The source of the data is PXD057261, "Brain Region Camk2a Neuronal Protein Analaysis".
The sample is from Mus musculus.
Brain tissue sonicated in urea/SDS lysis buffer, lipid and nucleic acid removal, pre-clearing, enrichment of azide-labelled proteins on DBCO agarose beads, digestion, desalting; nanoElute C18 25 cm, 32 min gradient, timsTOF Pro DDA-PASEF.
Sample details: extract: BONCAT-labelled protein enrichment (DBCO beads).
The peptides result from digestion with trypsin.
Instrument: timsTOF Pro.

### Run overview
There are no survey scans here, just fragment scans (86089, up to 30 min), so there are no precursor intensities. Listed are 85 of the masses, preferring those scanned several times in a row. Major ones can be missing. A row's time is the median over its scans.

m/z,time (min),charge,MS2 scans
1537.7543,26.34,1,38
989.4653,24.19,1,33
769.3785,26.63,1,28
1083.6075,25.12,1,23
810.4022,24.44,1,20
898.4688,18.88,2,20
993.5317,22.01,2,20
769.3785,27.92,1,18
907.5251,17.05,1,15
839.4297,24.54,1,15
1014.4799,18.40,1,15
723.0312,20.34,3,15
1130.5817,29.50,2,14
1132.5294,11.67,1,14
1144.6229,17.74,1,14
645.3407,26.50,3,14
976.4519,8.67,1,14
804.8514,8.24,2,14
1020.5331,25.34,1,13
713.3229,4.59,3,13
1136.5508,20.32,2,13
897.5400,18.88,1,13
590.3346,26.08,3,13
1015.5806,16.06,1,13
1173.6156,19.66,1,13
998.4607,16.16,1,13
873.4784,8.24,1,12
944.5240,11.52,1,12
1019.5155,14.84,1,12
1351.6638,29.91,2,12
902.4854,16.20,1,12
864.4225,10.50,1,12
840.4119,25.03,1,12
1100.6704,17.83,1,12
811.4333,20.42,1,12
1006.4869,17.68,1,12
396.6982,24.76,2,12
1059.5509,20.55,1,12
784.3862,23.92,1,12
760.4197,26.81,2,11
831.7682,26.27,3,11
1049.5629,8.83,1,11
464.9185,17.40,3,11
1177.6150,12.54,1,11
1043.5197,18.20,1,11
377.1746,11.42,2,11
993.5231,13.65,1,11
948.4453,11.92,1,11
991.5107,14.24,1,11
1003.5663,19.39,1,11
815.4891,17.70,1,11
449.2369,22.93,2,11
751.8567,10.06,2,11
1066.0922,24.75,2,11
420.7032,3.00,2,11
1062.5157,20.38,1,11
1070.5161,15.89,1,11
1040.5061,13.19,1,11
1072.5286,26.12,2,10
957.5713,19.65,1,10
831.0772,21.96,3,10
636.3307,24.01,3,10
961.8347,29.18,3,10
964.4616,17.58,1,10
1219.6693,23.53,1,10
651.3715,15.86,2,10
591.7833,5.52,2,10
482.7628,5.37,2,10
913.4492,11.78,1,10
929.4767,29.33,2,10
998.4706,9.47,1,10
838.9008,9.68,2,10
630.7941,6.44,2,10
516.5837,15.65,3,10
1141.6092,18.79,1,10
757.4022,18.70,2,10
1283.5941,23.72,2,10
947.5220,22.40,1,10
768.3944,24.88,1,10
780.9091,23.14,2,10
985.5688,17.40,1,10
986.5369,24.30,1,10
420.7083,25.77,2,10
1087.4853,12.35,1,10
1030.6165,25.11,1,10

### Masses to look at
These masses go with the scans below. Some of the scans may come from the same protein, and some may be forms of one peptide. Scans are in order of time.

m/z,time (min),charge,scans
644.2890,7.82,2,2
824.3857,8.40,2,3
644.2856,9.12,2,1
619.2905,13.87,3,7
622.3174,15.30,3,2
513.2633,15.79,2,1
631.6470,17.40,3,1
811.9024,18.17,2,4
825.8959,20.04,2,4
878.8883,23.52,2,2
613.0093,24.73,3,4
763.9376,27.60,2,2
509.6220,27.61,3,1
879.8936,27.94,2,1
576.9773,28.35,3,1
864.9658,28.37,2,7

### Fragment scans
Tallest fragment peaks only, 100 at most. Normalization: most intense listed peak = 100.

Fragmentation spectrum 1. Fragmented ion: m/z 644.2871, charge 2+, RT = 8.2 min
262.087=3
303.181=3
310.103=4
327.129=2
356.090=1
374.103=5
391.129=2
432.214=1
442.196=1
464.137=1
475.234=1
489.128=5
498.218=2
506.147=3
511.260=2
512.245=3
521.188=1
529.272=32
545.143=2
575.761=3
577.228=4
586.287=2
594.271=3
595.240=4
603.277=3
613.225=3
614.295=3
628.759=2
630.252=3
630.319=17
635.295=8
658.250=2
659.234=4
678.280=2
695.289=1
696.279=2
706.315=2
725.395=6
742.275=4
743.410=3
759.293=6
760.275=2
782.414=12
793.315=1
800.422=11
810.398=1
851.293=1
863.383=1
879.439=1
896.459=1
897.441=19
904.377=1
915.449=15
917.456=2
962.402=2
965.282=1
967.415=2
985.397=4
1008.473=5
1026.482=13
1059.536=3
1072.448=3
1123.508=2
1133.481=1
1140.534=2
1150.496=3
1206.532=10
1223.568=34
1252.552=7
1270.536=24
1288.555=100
Interpretation: M(ox)NED(-h2o)GLTPEQR (long shot); M(ox)NEDGLT(-h2o)PEQR (long shot)
Protein: Visinin-like protein 1 (Vsnl1, P62761), if the peptide is right
Assignments, taking the likeliest candidate:
* 262.087 = b(2)
* 303.181 = y(2)
* 327.129 = b(3)-CH4SO
* 374.103 = b(3)-NH3
* 391.129 = b(3)
* 432.214 = y(3)
* 511.260 = y(4)-H2O
* 512.245 = y(4)-NH3
* 529.272 = y(4)
* 630.252 = a(6)
* 630.319 = y(5)
* 658.250 = b(6)
* 725.395 = y(6)-H2O
* 742.275 = b(7)-NH3
* 743.410 = y(6)
* 759.293 = b(7)
* 782.414 = y(7)-H2O
* 800.422 = y(7)
* 879.439 = y(8)-H2O
* 897.441 = y(8)
* 985.397 = b(9)
* 1008.473 = y(9)-H2O
* 1026.482 = y(9)
* 1123.508 = y(10)-NH3
* 1140.534 = y(10)

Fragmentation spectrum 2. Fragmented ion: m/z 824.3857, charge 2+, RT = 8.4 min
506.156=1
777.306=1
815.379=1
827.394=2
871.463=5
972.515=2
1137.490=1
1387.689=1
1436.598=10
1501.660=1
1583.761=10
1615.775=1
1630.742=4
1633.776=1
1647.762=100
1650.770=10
Interpretation: M(ox)NEDGLTPEQRVDK (very likely)
Protein: Visinin-like protein 1 (Vsnl1, P62761)
Assignments:
* 506.156 = b(4)
* 777.306 = b(7)
* 815.379 = precursor-H2O(2+)
* 871.463 = y(7)
* 972.515 = y(8)
* 1501.660 = b(13)
* 1647.762 = precursor

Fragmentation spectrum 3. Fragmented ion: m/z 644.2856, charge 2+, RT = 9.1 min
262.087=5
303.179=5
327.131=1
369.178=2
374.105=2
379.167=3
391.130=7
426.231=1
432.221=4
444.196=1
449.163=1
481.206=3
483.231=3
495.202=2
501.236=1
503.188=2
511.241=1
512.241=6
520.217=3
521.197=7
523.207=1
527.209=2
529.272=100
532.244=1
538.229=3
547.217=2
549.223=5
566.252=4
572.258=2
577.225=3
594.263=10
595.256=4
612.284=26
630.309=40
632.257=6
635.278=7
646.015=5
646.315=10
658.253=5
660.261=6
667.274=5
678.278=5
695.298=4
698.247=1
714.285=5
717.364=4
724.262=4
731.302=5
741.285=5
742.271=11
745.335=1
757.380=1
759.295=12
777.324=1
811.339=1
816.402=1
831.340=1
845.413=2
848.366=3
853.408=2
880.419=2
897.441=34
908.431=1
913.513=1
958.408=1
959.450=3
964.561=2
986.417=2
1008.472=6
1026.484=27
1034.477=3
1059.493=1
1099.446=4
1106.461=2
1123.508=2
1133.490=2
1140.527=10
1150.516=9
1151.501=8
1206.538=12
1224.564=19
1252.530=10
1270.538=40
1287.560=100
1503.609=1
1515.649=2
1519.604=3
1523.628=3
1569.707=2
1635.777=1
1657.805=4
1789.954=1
Interpretation: M(ox)NED(-h2o)GLTPEQR (very likely)
Protein: Visinin-like protein 1 (Vsnl1, P62761)
Assignments:
* 262.087 = b(2)
* 303.179 = y(2)
* 327.131 = b(3)-CH4SO
* 369.178 = int D(-h2o)GLT
* 374.105 = b(3)-NH3
* 391.130 = b(3)
* 432.221 = y(3)
* 512.241 = y(4)-NH3
* 529.272 = y(4)
* 612.284 = precursor-CH4SO(2+)
* 630.309 = y(5)
* 635.278 = precursor-H2O(2+)
* 658.253 = b(6)
* 695.298 = b(7)-CH4SO
* 731.302 = a(7)
* 741.285 = b(7)-H2O
* 742.271 = b(7)-NH3
* 759.295 = b(7)
* 880.419 = y(8)-NH3
* 897.441 = y(8)
* 1008.472 = y(9)-H2O
* 1026.484 = y(9)
* 1123.508 = y(10)-NH3
* 1140.527 = y(10)
* 1287.560 = precursor

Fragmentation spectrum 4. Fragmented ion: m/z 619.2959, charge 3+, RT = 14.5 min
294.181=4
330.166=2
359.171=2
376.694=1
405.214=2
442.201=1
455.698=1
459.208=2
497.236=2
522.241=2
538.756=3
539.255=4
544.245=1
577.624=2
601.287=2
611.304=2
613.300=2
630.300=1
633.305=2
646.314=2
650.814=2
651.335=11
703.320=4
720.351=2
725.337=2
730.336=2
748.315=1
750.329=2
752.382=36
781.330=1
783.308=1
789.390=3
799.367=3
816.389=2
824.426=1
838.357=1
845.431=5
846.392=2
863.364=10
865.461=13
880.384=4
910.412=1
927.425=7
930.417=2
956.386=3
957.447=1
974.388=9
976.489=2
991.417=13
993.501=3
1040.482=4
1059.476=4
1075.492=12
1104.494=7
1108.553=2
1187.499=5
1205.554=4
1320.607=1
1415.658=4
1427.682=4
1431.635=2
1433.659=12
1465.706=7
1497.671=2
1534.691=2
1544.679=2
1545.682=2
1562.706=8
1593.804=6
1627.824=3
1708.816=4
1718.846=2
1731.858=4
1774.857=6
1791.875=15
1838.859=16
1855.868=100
Interpretation: M(ox)DKNKDDQITLDEFK (near certain)
Protein: Visinin-like protein 1 (Vsnl1, P62761)
Assignments:
* 294.181 = y(2)
* 330.166 = int TLD
* 376.694 = y(6)(2+)
* 405.214 = y(3)-H2O
* 459.208 = int TLDE
* 544.245 = b(9)-NH3(2+)
* 613.300 = precursor-H2O(3+)
* 633.305 = b(5)
* 650.814 = b(11)-H2O(2+)
* 651.335 = y(5)
* 748.315 = b(6)
* 752.382 = y(6)
* 846.392 = b(14)-H2O(2+)
* 863.364 = b(7)
* 865.461 = y(7)
* 974.388 = b(8)-NH3
* 976.489 = y(8)-NH3
* 991.417 = b(8)
* 1104.494 = b(9)
* 1108.553 = y(9)
* 1205.554 = b(10)
* 1415.658 = b(12)-H2O
* 1433.659 = b(12)
* 1465.706 = y(12)
* 1544.679 = b(13)-H2O
* 1545.682 = b(13)-NH3
* 1562.706 = b(13)
* 1593.804 = y(13)
* 1708.816 = y(14)
* 1855.868 = precursor

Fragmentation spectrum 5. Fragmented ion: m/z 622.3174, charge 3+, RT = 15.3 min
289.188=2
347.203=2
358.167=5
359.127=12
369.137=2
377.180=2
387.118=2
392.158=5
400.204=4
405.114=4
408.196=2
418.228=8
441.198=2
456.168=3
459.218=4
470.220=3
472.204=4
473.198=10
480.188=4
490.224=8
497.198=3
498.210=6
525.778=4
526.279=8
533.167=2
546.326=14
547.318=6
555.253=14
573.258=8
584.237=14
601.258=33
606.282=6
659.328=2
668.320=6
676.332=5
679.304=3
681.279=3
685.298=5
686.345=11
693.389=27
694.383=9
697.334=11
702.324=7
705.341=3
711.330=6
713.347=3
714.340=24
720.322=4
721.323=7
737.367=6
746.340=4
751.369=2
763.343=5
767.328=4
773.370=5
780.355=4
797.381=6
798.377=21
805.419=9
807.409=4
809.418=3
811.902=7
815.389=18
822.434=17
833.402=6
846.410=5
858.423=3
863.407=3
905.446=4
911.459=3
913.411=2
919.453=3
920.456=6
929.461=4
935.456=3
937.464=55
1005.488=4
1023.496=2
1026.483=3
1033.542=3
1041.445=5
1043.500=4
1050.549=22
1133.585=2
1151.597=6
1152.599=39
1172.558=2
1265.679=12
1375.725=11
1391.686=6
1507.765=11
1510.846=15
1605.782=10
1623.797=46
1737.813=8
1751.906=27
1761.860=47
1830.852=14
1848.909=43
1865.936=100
Interpretation: NKDDQITLDEFKEAAK (near certain)
Protein: Visinin-like protein 1 (Vsnl1, P62761)
Assignments:
* 289.188 = y(3)
* 347.203 = y(6)(2+)
* 358.167 = b(3)
* 408.196 = b(7)(2+)
* 418.228 = y(4)
* 456.168 = b(4)-NH3
* 472.204 = int DDQI
* 473.198 = b(4)
* 525.778 = y(9)(2+)
* 546.326 = y(5)
* 584.237 = b(5)-NH3
* 601.258 = b(5)
* 686.345 = a(6)
* 693.389 = y(6)
* 714.340 = b(6)
* 780.355 = b(13)-NH3(2+)
* 797.381 = b(7)-H2O
* 798.377 = b(7)-NH3
* 805.419 = y(7)-NH3
* 811.902 = y(14)(2+)
* 815.389 = b(7)
* 822.434 = y(7)
* 911.459 = b(8)-NH3
* 919.453 = y(8)-H2O
* 937.464 = y(8)
* 1026.483 = b(9)-NH3
* 1043.500 = b(9)
* 1050.549 = y(9)
* 1133.585 = y(10)-H2O
* 1151.597 = y(10)
* 1172.558 = b(10)
* 1375.725 = y(12)-NH3
* 1507.765 = y(13)
* 1605.782 = y(14)-NH3

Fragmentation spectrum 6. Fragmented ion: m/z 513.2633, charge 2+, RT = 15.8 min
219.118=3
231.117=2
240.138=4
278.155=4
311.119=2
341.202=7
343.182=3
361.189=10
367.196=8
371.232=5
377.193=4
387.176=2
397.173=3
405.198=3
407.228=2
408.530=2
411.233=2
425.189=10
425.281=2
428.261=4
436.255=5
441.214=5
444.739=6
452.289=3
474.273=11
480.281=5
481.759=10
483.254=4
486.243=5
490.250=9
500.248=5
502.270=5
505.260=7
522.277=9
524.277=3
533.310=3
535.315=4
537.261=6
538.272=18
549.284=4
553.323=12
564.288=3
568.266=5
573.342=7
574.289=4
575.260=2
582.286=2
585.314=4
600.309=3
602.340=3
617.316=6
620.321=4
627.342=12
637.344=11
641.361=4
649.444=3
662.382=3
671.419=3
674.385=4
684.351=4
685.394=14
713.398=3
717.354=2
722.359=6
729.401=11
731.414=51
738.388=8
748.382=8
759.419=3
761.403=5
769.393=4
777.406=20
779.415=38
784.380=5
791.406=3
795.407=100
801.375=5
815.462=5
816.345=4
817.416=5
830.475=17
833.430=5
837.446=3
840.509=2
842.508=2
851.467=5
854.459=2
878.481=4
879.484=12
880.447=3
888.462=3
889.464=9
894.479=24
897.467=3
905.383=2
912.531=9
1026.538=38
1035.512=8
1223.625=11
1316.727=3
Interpretation: MVGTVIM(ox)MK (very likely); MVGTVIMM(ox)K (long shot)
Protein: Visinin-like protein 1 (Vsnl1, P62761)
Assignments, taking the likeliest candidate:
* 231.117 = b(2)
* 278.155 = y(2)
* 361.189 = y(6)-NH3(2+)
* 371.232 = int GTVI
* 425.189 = y(3)
* 474.273 = y(4)-CH4SO
* 538.272 = y(4)
* 573.342 = y(5)-CH4SO
* 620.321 = y(5)-NH3
* 637.344 = y(5)
* 731.414 = y(7)-CH4SO
* 738.388 = y(6)
* 748.382 = b(7)
* 777.406 = y(7)-H2O
* 795.407 = y(7)
* 894.479 = y(8)

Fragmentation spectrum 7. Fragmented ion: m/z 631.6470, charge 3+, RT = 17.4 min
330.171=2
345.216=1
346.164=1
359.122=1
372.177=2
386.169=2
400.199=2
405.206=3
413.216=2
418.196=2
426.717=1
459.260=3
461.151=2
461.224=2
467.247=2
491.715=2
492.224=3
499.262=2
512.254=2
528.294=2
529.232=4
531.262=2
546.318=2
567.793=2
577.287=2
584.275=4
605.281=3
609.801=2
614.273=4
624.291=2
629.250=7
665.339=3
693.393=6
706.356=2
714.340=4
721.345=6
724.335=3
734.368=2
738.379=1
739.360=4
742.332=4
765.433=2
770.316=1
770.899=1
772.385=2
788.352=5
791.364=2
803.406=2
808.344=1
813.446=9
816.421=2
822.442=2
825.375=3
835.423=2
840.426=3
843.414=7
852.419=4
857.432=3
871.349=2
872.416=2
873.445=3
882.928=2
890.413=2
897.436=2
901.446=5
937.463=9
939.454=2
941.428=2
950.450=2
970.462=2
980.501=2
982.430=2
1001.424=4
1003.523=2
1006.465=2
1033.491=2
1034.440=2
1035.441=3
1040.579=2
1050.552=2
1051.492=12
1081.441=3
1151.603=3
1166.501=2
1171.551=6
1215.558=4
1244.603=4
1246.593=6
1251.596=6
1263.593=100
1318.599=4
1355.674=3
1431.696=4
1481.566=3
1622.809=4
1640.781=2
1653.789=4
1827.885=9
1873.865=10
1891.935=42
Interpretation: (fo)-NKDDQITLDEFKEAAK (toss-up)
Protein: Visinin-like protein 1 (Vsnl1, P62761), if the peptide is right
Assignments:
* 386.169 = b(3)
* 546.318 = y(5)
* 567.793 = y(10)-NH3(2+)
* 629.250 = b(5)
* 693.393 = y(6)
* 714.340 = a(6)
* 724.335 = b(6)-H2O
* 742.332 = b(6)
* 822.442 = y(7)
* 825.375 = b(7)-H2O
* 937.463 = y(8)
* 939.454 = b(8)-NH3
* 1050.552 = y(9)
* 1151.603 = y(10)
* 1622.809 = y(14)

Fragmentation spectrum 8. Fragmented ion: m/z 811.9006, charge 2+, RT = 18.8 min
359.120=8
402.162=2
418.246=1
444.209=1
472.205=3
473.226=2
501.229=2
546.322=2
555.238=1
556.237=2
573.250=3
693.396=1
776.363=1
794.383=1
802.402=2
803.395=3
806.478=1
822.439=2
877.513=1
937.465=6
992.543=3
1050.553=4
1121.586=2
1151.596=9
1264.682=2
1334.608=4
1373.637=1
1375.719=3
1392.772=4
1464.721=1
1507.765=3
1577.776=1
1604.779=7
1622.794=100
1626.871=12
Compared with scan 5, this peptide measures about 242.14 Da lighter. Recurring here: that scan's y(5), y(6), y(7), y(8), y(9), y(10) and y(13). Shifted by that mass: scan 5's b(5) to 359.120 (b(3) here), b(6) to 472.205 (b(4) here), b(7) to 573.250 (b(5) here).
Interpretation: DDQITLDEFKEAAK (near certain)
Protein: Visinin-like protein 1 (Vsnl1, P62761)
Assignments:
* 359.120 = b(3)
* 444.209 = a(4)
* 472.205 = b(4)
* 546.322 = y(5)
* 555.238 = b(5)-H2O
* 573.250 = b(5)
* 693.396 = y(6)
* 803.395 = precursor-NH3(2+)
* 822.439 = y(7)
* 937.465 = y(8)
* 1050.553 = y(9)
* 1151.596 = y(10)
* 1264.682 = y(11)
* 1334.608 = b(11)
* 1375.719 = y(12)-NH3
* 1507.765 = y(13)
* 1622.794 = precursor

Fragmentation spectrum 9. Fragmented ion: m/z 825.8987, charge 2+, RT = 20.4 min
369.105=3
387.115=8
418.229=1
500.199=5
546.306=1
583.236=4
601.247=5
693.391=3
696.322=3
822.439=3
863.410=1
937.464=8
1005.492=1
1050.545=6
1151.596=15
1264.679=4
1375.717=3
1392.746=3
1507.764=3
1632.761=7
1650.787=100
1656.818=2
Against scan 8, the neutral mass is about 28.00 Da heavier. Shared peaks include that scan's y(6), y(7), y(8), y(9), y(10), y(11) and y(13). Moved by the same mass: that scan's b(3) to 387.115, b(4) to 500.199, b(5) to 601.247.
Interpretation: (fo)-DDQITLDEFKEAAK (very likely)
Protein: Visinin-like protein 1 (Vsnl1, P62761)
Assignments:
* 369.105 = b(3)-H2O
* 387.115 = b(3)
* 418.229 = y(4)
* 500.199 = b(4)
* 583.236 = b(5)-H2O
* 601.247 = b(5)
* 693.391 = y(6)
* 696.322 = b(6)-H2O
* 822.439 = y(7)
* 937.464 = y(8)
* 1050.545 = y(9)
* 1151.596 = y(10)
* 1264.679 = y(11)
* 1375.717 = y(12)-NH3
* 1392.746 = y(12)
* 1507.764 = y(13)
* 1650.787 = precursor

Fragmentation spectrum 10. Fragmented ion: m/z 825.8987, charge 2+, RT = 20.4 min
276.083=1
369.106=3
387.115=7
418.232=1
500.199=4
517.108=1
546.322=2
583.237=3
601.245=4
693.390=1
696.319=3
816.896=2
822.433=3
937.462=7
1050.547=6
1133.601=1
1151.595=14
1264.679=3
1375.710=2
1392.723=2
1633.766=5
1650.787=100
The same precursor as scan 9 and at about the same time. Shared peaks include scan 9's y(4), y(6), y(7), y(8), y(9), y(10), y(11) and y(12).
Interpretation: (fo)-DDQITLDEFKEAAK (very likely)
Protein: Visinin-like protein 1 (Vsnl1, P62761)
Assignments:
* 369.106 = b(3)-H2O
* 387.115 = b(3)
* 418.232 = y(4)
* 500.199 = b(4)
* 546.322 = y(5)
* 583.237 = b(5)-H2O
* 601.245 = b(5)
* 693.390 = y(6)
* 696.319 = b(6)-H2O
* 816.896 = precursor-H2O(2+)
* 822.433 = y(7)
* 937.462 = y(8)
* 1050.547 = y(9)
* 1151.595 = y(10)
* 1264.679 = y(11)
* 1375.710 = y(12)-NH3
* 1392.723 = y(12)
* 1650.787 = precursor

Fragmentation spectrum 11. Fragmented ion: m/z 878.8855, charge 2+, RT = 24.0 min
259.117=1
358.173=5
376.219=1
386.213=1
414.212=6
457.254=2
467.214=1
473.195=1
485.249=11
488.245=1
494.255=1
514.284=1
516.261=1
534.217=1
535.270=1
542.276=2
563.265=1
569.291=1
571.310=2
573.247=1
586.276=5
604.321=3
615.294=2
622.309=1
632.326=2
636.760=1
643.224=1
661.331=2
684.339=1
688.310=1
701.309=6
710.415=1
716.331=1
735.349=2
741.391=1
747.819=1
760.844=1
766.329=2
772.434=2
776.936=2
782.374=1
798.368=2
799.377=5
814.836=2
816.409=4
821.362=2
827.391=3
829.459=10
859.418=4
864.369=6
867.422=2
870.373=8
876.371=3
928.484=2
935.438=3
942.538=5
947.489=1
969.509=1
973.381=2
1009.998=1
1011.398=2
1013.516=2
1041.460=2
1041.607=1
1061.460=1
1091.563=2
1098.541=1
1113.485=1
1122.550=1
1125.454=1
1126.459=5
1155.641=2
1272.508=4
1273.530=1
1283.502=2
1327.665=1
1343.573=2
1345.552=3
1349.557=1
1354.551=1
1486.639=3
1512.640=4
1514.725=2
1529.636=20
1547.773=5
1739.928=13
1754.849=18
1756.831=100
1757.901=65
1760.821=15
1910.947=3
Interpretation: LNWAFNM(ox)YDLDGD(-h2o)GK (likely); LNWAFNM(ox)YDLD(-h2o)GDGK (long shot)
Protein: Visinin-like protein 1 (Vsnl1, P62761)
Assignments, taking the likeliest candidate:
* 358.173 = y(4)
* 386.213 = a(3)
* 414.212 = b(3)
* 457.254 = a(4)
* 473.195 = y(5)
* 485.249 = b(4)
* 586.276 = y(6)
* 604.321 = a(5)
* 615.294 = b(5)-NH3
* 632.326 = b(5)
* 636.760 = y(11)(2+)
* 701.309 = y(7)
* 864.369 = y(8)
* 870.373 = precursor-NH3(2+)
* 876.371 = b(7)-NH3
* 1011.398 = y(9)
* 1125.454 = y(10)
* 1272.508 = y(11)
* 1343.573 = y(12)
* 1512.640 = y(13)-NH3
* 1529.636 = y(13)

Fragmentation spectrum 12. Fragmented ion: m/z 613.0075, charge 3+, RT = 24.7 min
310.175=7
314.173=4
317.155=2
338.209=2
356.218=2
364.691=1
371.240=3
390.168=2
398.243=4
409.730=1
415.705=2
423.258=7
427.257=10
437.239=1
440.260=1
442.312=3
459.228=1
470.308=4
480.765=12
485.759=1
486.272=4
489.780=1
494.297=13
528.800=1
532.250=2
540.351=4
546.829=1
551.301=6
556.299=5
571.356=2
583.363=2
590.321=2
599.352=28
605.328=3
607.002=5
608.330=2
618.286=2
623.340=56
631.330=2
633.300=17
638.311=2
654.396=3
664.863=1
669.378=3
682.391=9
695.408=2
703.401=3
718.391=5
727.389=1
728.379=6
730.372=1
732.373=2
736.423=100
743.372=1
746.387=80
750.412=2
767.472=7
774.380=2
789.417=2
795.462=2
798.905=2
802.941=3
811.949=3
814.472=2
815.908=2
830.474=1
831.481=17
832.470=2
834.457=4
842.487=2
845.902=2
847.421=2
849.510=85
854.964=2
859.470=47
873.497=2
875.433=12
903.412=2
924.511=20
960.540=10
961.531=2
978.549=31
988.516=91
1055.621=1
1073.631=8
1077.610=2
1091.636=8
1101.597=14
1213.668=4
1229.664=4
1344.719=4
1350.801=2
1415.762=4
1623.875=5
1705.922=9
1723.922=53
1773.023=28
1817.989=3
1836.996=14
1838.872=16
Interpretation: ITRVEM(ox)LEIIEAIYK (near certain)
Protein: Visinin-like protein 1 (Vsnl1, P62761)
Assignments:
* 310.175 = y(2)
* 314.173 = int IEA
* 338.209 = int LEI-H2O
* 356.218 = int LEI
* 364.691 = b(6)-H2O(2+)
* 371.240 = b(3)
* 390.168 = int EM(ox)L
* 423.258 = y(3)
* 427.257 = int IIEA
* 442.312 = a(4)
* 470.308 = b(4)
* 485.759 = b(8)-H2O(2+)
* 489.780 = y(8)(2+)
* 494.297 = y(4)
* 551.301 = b(9)(2+)
* 571.356 = a(5)
* 599.352 = b(5)
* 605.328 = y(5)-H2O
* 607.002 = precursor-H2O(3+)
* 623.340 = y(5)
* 682.391 = b(6)-CH4SO
* 718.391 = a(6)
* 728.379 = b(6)-H2O
* 736.423 = y(6)
* 746.387 = b(6)
* 802.941 = y(13)-H2O(2+)
* 811.949 = y(13)(2+)
* 831.481 = a(7)
* 849.510 = y(7)
* 859.470 = b(7)
* 924.511 = b(8)-CH4SO
* 960.540 = y(8)-H2O
* 961.531 = y(8)-NH3
* 978.549 = y(8)
* 988.516 = b(8)
* 1073.631 = y(9)-H2O
* 1091.636 = y(9)
* 1101.597 = b(9)
* 1705.922 = y(14)-H2O
* 1723.922 = y(14)

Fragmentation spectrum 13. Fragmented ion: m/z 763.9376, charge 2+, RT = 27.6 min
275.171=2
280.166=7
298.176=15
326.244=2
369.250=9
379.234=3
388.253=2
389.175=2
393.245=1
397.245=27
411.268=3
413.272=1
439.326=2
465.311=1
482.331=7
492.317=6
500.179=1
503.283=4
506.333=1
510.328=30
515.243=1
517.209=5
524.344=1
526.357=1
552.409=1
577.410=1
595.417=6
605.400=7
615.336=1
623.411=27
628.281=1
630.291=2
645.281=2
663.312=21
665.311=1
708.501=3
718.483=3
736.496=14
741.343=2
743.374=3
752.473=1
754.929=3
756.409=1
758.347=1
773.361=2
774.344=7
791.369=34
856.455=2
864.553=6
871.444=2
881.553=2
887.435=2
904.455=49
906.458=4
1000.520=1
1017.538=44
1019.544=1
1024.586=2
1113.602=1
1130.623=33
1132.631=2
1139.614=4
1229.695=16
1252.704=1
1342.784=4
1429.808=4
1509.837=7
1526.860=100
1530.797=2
Interpretation: PSIVLLLQC(cam)DIQK (near certain)
Protein: Visinin-like protein 1 (Vsnl1, P62761)
Assignments:
* 275.171 = y(2)
* 280.166 = b(3)-H2O
* 298.176 = b(3)
* 326.244 = int IVL
* 369.250 = a(4)
* 379.234 = b(4)-H2O
* 388.253 = y(3)
* 397.245 = b(4)
* 439.326 = int IVLL
* 482.331 = a(5)
* 492.317 = b(5)-H2O
* 503.283 = y(4)
* 510.328 = b(5)
* 517.209 = int LQC(cam)D
* 595.417 = a(6)
* 605.400 = b(6)-H2O
* 623.411 = b(6)
* 663.312 = y(5)
* 708.501 = a(7)
* 718.483 = b(7)-H2O
* 736.496 = b(7)
* 754.929 = precursor-H2O(2+)
* 773.361 = y(6)-H2O
* 774.344 = y(6)-NH3
* 791.369 = y(6)
* 864.553 = b(8)
* 887.435 = y(7)-NH3
* 904.455 = y(7)
* 1000.520 = y(8)-NH3
* 1017.538 = y(8)
* 1024.586 = b(9)
* 1113.602 = y(9)-NH3
* 1130.623 = y(9)
* 1139.614 = b(10)
* 1229.695 = y(10)
* 1252.704 = b(11)
* 1342.784 = y(11)
* 1429.808 = y(12)
* 1526.860 = precursor

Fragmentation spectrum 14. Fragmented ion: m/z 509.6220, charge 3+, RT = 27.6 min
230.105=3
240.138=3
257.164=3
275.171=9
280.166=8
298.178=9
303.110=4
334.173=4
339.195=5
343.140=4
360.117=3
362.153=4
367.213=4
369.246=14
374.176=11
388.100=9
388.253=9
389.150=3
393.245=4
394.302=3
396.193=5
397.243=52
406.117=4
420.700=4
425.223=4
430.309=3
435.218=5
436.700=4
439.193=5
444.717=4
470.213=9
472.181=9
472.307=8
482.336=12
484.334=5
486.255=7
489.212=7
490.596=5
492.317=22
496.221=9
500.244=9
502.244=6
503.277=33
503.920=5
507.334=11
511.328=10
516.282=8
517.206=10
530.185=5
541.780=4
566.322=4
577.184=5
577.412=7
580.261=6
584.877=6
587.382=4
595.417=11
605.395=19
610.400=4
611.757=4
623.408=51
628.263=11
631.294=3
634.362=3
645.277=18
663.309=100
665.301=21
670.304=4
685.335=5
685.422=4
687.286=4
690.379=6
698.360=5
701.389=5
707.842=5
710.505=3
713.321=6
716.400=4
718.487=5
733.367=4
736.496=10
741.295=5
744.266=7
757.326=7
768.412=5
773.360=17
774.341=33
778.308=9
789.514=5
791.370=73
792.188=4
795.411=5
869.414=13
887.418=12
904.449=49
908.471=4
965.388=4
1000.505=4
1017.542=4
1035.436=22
The same neutral mass as scan 13, in a different charge state and at about the same time. Shared peaks include that scan's b(7), y(2), y(3), y(4), y(5), y(6), y(7) and y(8).
Interpretation: PSIVLLLQC(cam)DIQK (near certain)
Protein: Visinin-like protein 1 (Vsnl1, P62761)
Assignments:
* 275.171 = y(2)
* 280.166 = b(3)-H2O
* 298.178 = b(3)
* 369.246 = a(4)
* 388.253 = y(3)
* 389.150 = int C(cam)DI
* 396.193 = y(6)(2+)
* 397.243 = b(4)
* 486.255 = y(4)-NH3
* 492.317 = b(5)-H2O
* 503.277 = y(4)
* 517.206 = int LQC(cam)D
* 595.417 = a(6)
* 605.395 = b(6)-H2O
* 623.408 = b(6)
* 663.309 = y(5)
* 718.487 = b(7)-H2O
* 736.496 = b(7)
* 773.360 = y(6)-H2O
* 774.341 = y(6)-NH3
* 791.370 = y(6)
* 887.418 = y(7)-NH3
* 904.449 = y(7)
* 1000.505 = y(8)-NH3
* 1017.542 = y(8)

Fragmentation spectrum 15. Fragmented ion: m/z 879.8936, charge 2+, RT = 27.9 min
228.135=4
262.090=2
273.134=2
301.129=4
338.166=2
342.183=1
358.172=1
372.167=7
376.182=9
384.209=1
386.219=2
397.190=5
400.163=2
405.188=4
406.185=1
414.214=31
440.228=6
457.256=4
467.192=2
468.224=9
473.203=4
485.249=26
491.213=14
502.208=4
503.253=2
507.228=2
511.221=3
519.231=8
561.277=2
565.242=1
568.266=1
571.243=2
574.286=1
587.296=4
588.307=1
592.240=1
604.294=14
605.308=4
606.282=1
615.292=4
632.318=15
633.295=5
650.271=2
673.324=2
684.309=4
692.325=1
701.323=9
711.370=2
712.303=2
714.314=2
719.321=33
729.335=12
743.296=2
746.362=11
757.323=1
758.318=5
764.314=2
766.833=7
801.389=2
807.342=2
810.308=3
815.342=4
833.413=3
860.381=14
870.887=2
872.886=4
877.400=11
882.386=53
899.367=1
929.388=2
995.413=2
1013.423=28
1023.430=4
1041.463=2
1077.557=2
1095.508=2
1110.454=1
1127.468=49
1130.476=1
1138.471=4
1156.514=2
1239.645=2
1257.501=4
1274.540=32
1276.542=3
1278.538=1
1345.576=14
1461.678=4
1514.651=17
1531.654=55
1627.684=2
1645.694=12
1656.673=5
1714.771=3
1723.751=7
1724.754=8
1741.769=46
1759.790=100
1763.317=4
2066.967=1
Interpretation: LNWAFNMYDLDGDGK (near certain)
Protein: Visinin-like protein 1 (Vsnl1, P62761)
Assignments:
* 228.135 = b(2)
* 273.134 = int NW-CO
* 301.129 = int NW
* 358.172 = y(4)-H2O
* 372.167 = int NWA
* 376.182 = y(4)
* 386.219 = a(3)
* 397.190 = b(3)-NH3
* 414.214 = b(3)
* 457.256 = a(4)
* 468.224 = b(4)-NH3
* 473.203 = y(5)-H2O
* 485.249 = b(4)
* 491.213 = y(5)
* 604.294 = y(6)
* 615.292 = b(5)-NH3
* 632.318 = b(5)
* 719.321 = y(7)
* 729.335 = b(6)-NH3
* 746.362 = b(6)
* 757.323 = y(13)-H2O(2+)
* 860.381 = b(7)-NH3
* 870.887 = precursor-H2O(2+)
* 877.400 = b(7)
* 882.386 = y(8)
* 995.413 = y(9)-H2O
* 1013.423 = y(9)
* 1023.430 = b(8)-NH3
* 1110.454 = y(10)-NH3
* 1127.468 = y(10)
* 1138.471 = b(9)-NH3
* 1257.501 = y(11)-NH3
* 1274.540 = y(11)
* 1345.576 = y(12)
* 1531.654 = y(13)
* 1627.684 = y(14)-H2O
* 1645.694 = y(14)

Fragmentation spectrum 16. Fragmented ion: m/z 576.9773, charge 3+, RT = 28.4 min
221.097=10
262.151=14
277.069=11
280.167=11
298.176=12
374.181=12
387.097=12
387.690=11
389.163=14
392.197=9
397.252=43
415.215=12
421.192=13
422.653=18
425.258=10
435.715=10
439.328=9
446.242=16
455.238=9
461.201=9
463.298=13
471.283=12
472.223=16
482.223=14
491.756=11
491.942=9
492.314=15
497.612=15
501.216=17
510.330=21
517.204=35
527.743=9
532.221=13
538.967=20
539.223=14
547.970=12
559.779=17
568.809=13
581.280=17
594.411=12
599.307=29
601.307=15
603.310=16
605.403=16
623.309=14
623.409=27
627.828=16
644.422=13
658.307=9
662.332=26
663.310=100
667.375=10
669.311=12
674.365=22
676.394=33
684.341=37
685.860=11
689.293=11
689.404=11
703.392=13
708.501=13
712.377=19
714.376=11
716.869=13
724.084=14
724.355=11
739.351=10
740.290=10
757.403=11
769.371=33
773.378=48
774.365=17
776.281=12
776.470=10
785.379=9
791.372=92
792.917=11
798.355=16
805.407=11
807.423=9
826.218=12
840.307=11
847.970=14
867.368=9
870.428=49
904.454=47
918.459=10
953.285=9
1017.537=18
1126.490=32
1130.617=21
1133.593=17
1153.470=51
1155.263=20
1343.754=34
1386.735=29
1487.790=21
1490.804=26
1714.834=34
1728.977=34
Relative to scan 13, the neutral mass is about 202.05 Da heavier. Recurring here: scan 13's y(5), y(6), y(7), y(8) and y(9). Moved by the same mass: scan 13's b(4) to 599.307 (b(6) here), b(5) to 712.377 (b(7) here).
Interpretation: SDPSIVLLLQC(cam)DIQK (very likely)
Protein: Visinin-like protein 1 (Vsnl1, P62761)
Assignments:
* 482.223 = b(5)-H2O
* 547.970 = y(14)(3+)
* 599.307 = b(6)
* 663.310 = y(5)
* 712.377 = b(7)
* 791.372 = y(6)
* 904.454 = y(7)
* 1017.537 = y(8)
* 1130.617 = y(9)

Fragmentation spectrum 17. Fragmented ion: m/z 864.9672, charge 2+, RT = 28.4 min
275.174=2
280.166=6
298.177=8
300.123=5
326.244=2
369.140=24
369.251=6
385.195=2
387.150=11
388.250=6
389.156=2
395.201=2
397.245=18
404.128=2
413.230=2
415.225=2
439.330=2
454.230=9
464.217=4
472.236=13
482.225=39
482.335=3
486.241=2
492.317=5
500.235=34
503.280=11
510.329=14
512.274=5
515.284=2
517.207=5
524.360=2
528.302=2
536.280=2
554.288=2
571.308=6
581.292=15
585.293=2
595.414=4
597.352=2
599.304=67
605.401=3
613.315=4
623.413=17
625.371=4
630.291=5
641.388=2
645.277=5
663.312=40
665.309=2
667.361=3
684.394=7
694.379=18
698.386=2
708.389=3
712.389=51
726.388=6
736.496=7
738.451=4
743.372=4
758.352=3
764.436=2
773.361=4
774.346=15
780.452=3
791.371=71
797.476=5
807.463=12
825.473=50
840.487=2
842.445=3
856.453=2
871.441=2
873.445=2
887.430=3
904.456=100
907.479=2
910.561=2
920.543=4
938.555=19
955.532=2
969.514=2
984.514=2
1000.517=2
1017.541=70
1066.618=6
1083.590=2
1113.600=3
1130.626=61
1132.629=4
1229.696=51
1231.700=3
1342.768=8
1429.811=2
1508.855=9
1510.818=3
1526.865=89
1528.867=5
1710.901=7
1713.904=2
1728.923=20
The same neutral mass as scan 16, at another charge and at about the same time. The peaks in common include scan 16's b(6), b(7), y(5), y(6), y(7), y(8) and y(9).
Interpretation: SDPSIVLLLQC(cam)DIQK (near certain)
Protein: Visinin-like protein 1 (Vsnl1, P62761)
Assignments:
* 275.174 = y(2)
* 280.166 = int PSI-H2O
* 298.177 = int PSI
* 300.123 = b(3)
* 326.244 = int IVL
* 369.140 = b(4)-H2O
* 387.150 = b(4)
* 397.245 = int PSIV
* 439.330 = int IVLL
* 482.225 = b(5)-H2O
* 500.235 = b(5)
* 503.280 = y(4)
* 510.329 = int PSIVL
* 517.207 = int LQC(cam)D
* 571.308 = a(6)
* 581.292 = b(6)-H2O
* 599.304 = b(6)
* 623.413 = int PSIVLL
* 663.312 = y(5)
* 684.394 = a(7)
* 694.379 = b(7)-H2O
* 712.389 = b(7)
* 773.361 = y(6)-H2O
* 774.346 = y(6)-NH3
* 791.371 = y(6)
* 797.476 = a(8)
* 807.463 = b(8)-H2O
* 825.473 = b(8)
* 856.453 = precursor-NH3(2+)
* 887.430 = y(7)-NH3
* 904.456 = y(7)
* 910.561 = a(9)
* 920.543 = b(9)-H2O
* 938.555 = b(9)
* 1000.517 = y(8)-NH3
* 1017.541 = y(8)
* 1066.618 = b(10)
* 1113.600 = y(9)-NH3
* 1130.626 = y(9)
* 1229.696 = y(10)
* 1342.768 = y(11)
* 1429.811 = y(12)
* 1508.855 = y(13)-H2O
* 1526.865 = y(13)
* 1728.923 = precursor

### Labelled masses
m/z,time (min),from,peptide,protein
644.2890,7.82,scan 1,M(ox)NED(-h2o)GLTPEQR (only a guess),"Vsnl1, if the peptide is right"
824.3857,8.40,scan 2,M(ox)NEDGLTPEQRVDK,Vsnl1
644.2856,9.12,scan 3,M(ox)NED(-h2o)GLTPEQR,Vsnl1
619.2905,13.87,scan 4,M(ox)DKNKDDQITLDEFK,Vsnl1
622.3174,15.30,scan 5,NKDDQITLDEFKEAAK,Vsnl1
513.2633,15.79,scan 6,MVGTVIM(ox)MK (site uncertain),Vsnl1
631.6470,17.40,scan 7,(fo)-NKDDQITLDEFKEAAK (only a guess),"Vsnl1, if the peptide is right"
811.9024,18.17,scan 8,DDQITLDEFKEAAK,Vsnl1
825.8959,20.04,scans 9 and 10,(fo)-DDQITLDEFKEAAK,Vsnl1
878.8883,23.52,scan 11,LNWAFNM(ox)YDLDGD(-h2o)GK (site uncertain),Vsnl1
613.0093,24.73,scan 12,ITRVEM(ox)LEIIEAIYK,Vsnl1
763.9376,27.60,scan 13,PSIVLLLQC(cam)DIQK,Vsnl1
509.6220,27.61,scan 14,PSIVLLLQC(cam)DIQK,Vsnl1
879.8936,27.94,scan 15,LNWAFNMYDLDGDGK,Vsnl1
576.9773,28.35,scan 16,SDPSIVLLLQC(cam)DIQK,Vsnl1
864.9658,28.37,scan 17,SDPSIVLLLQC(cam)DIQK,Vsnl1

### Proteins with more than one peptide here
- Scans 2, 3, 4, 5, 6, 8, 9, 10, 11, 12, 13, 14, 15, 16 and 17: 10 peptides of Visinin-like protein 1 (Vsnl1, P62761). These scans cover residues 101-153 and 158-191 of its 191 residues. Scans 1 and 7 may belong here too.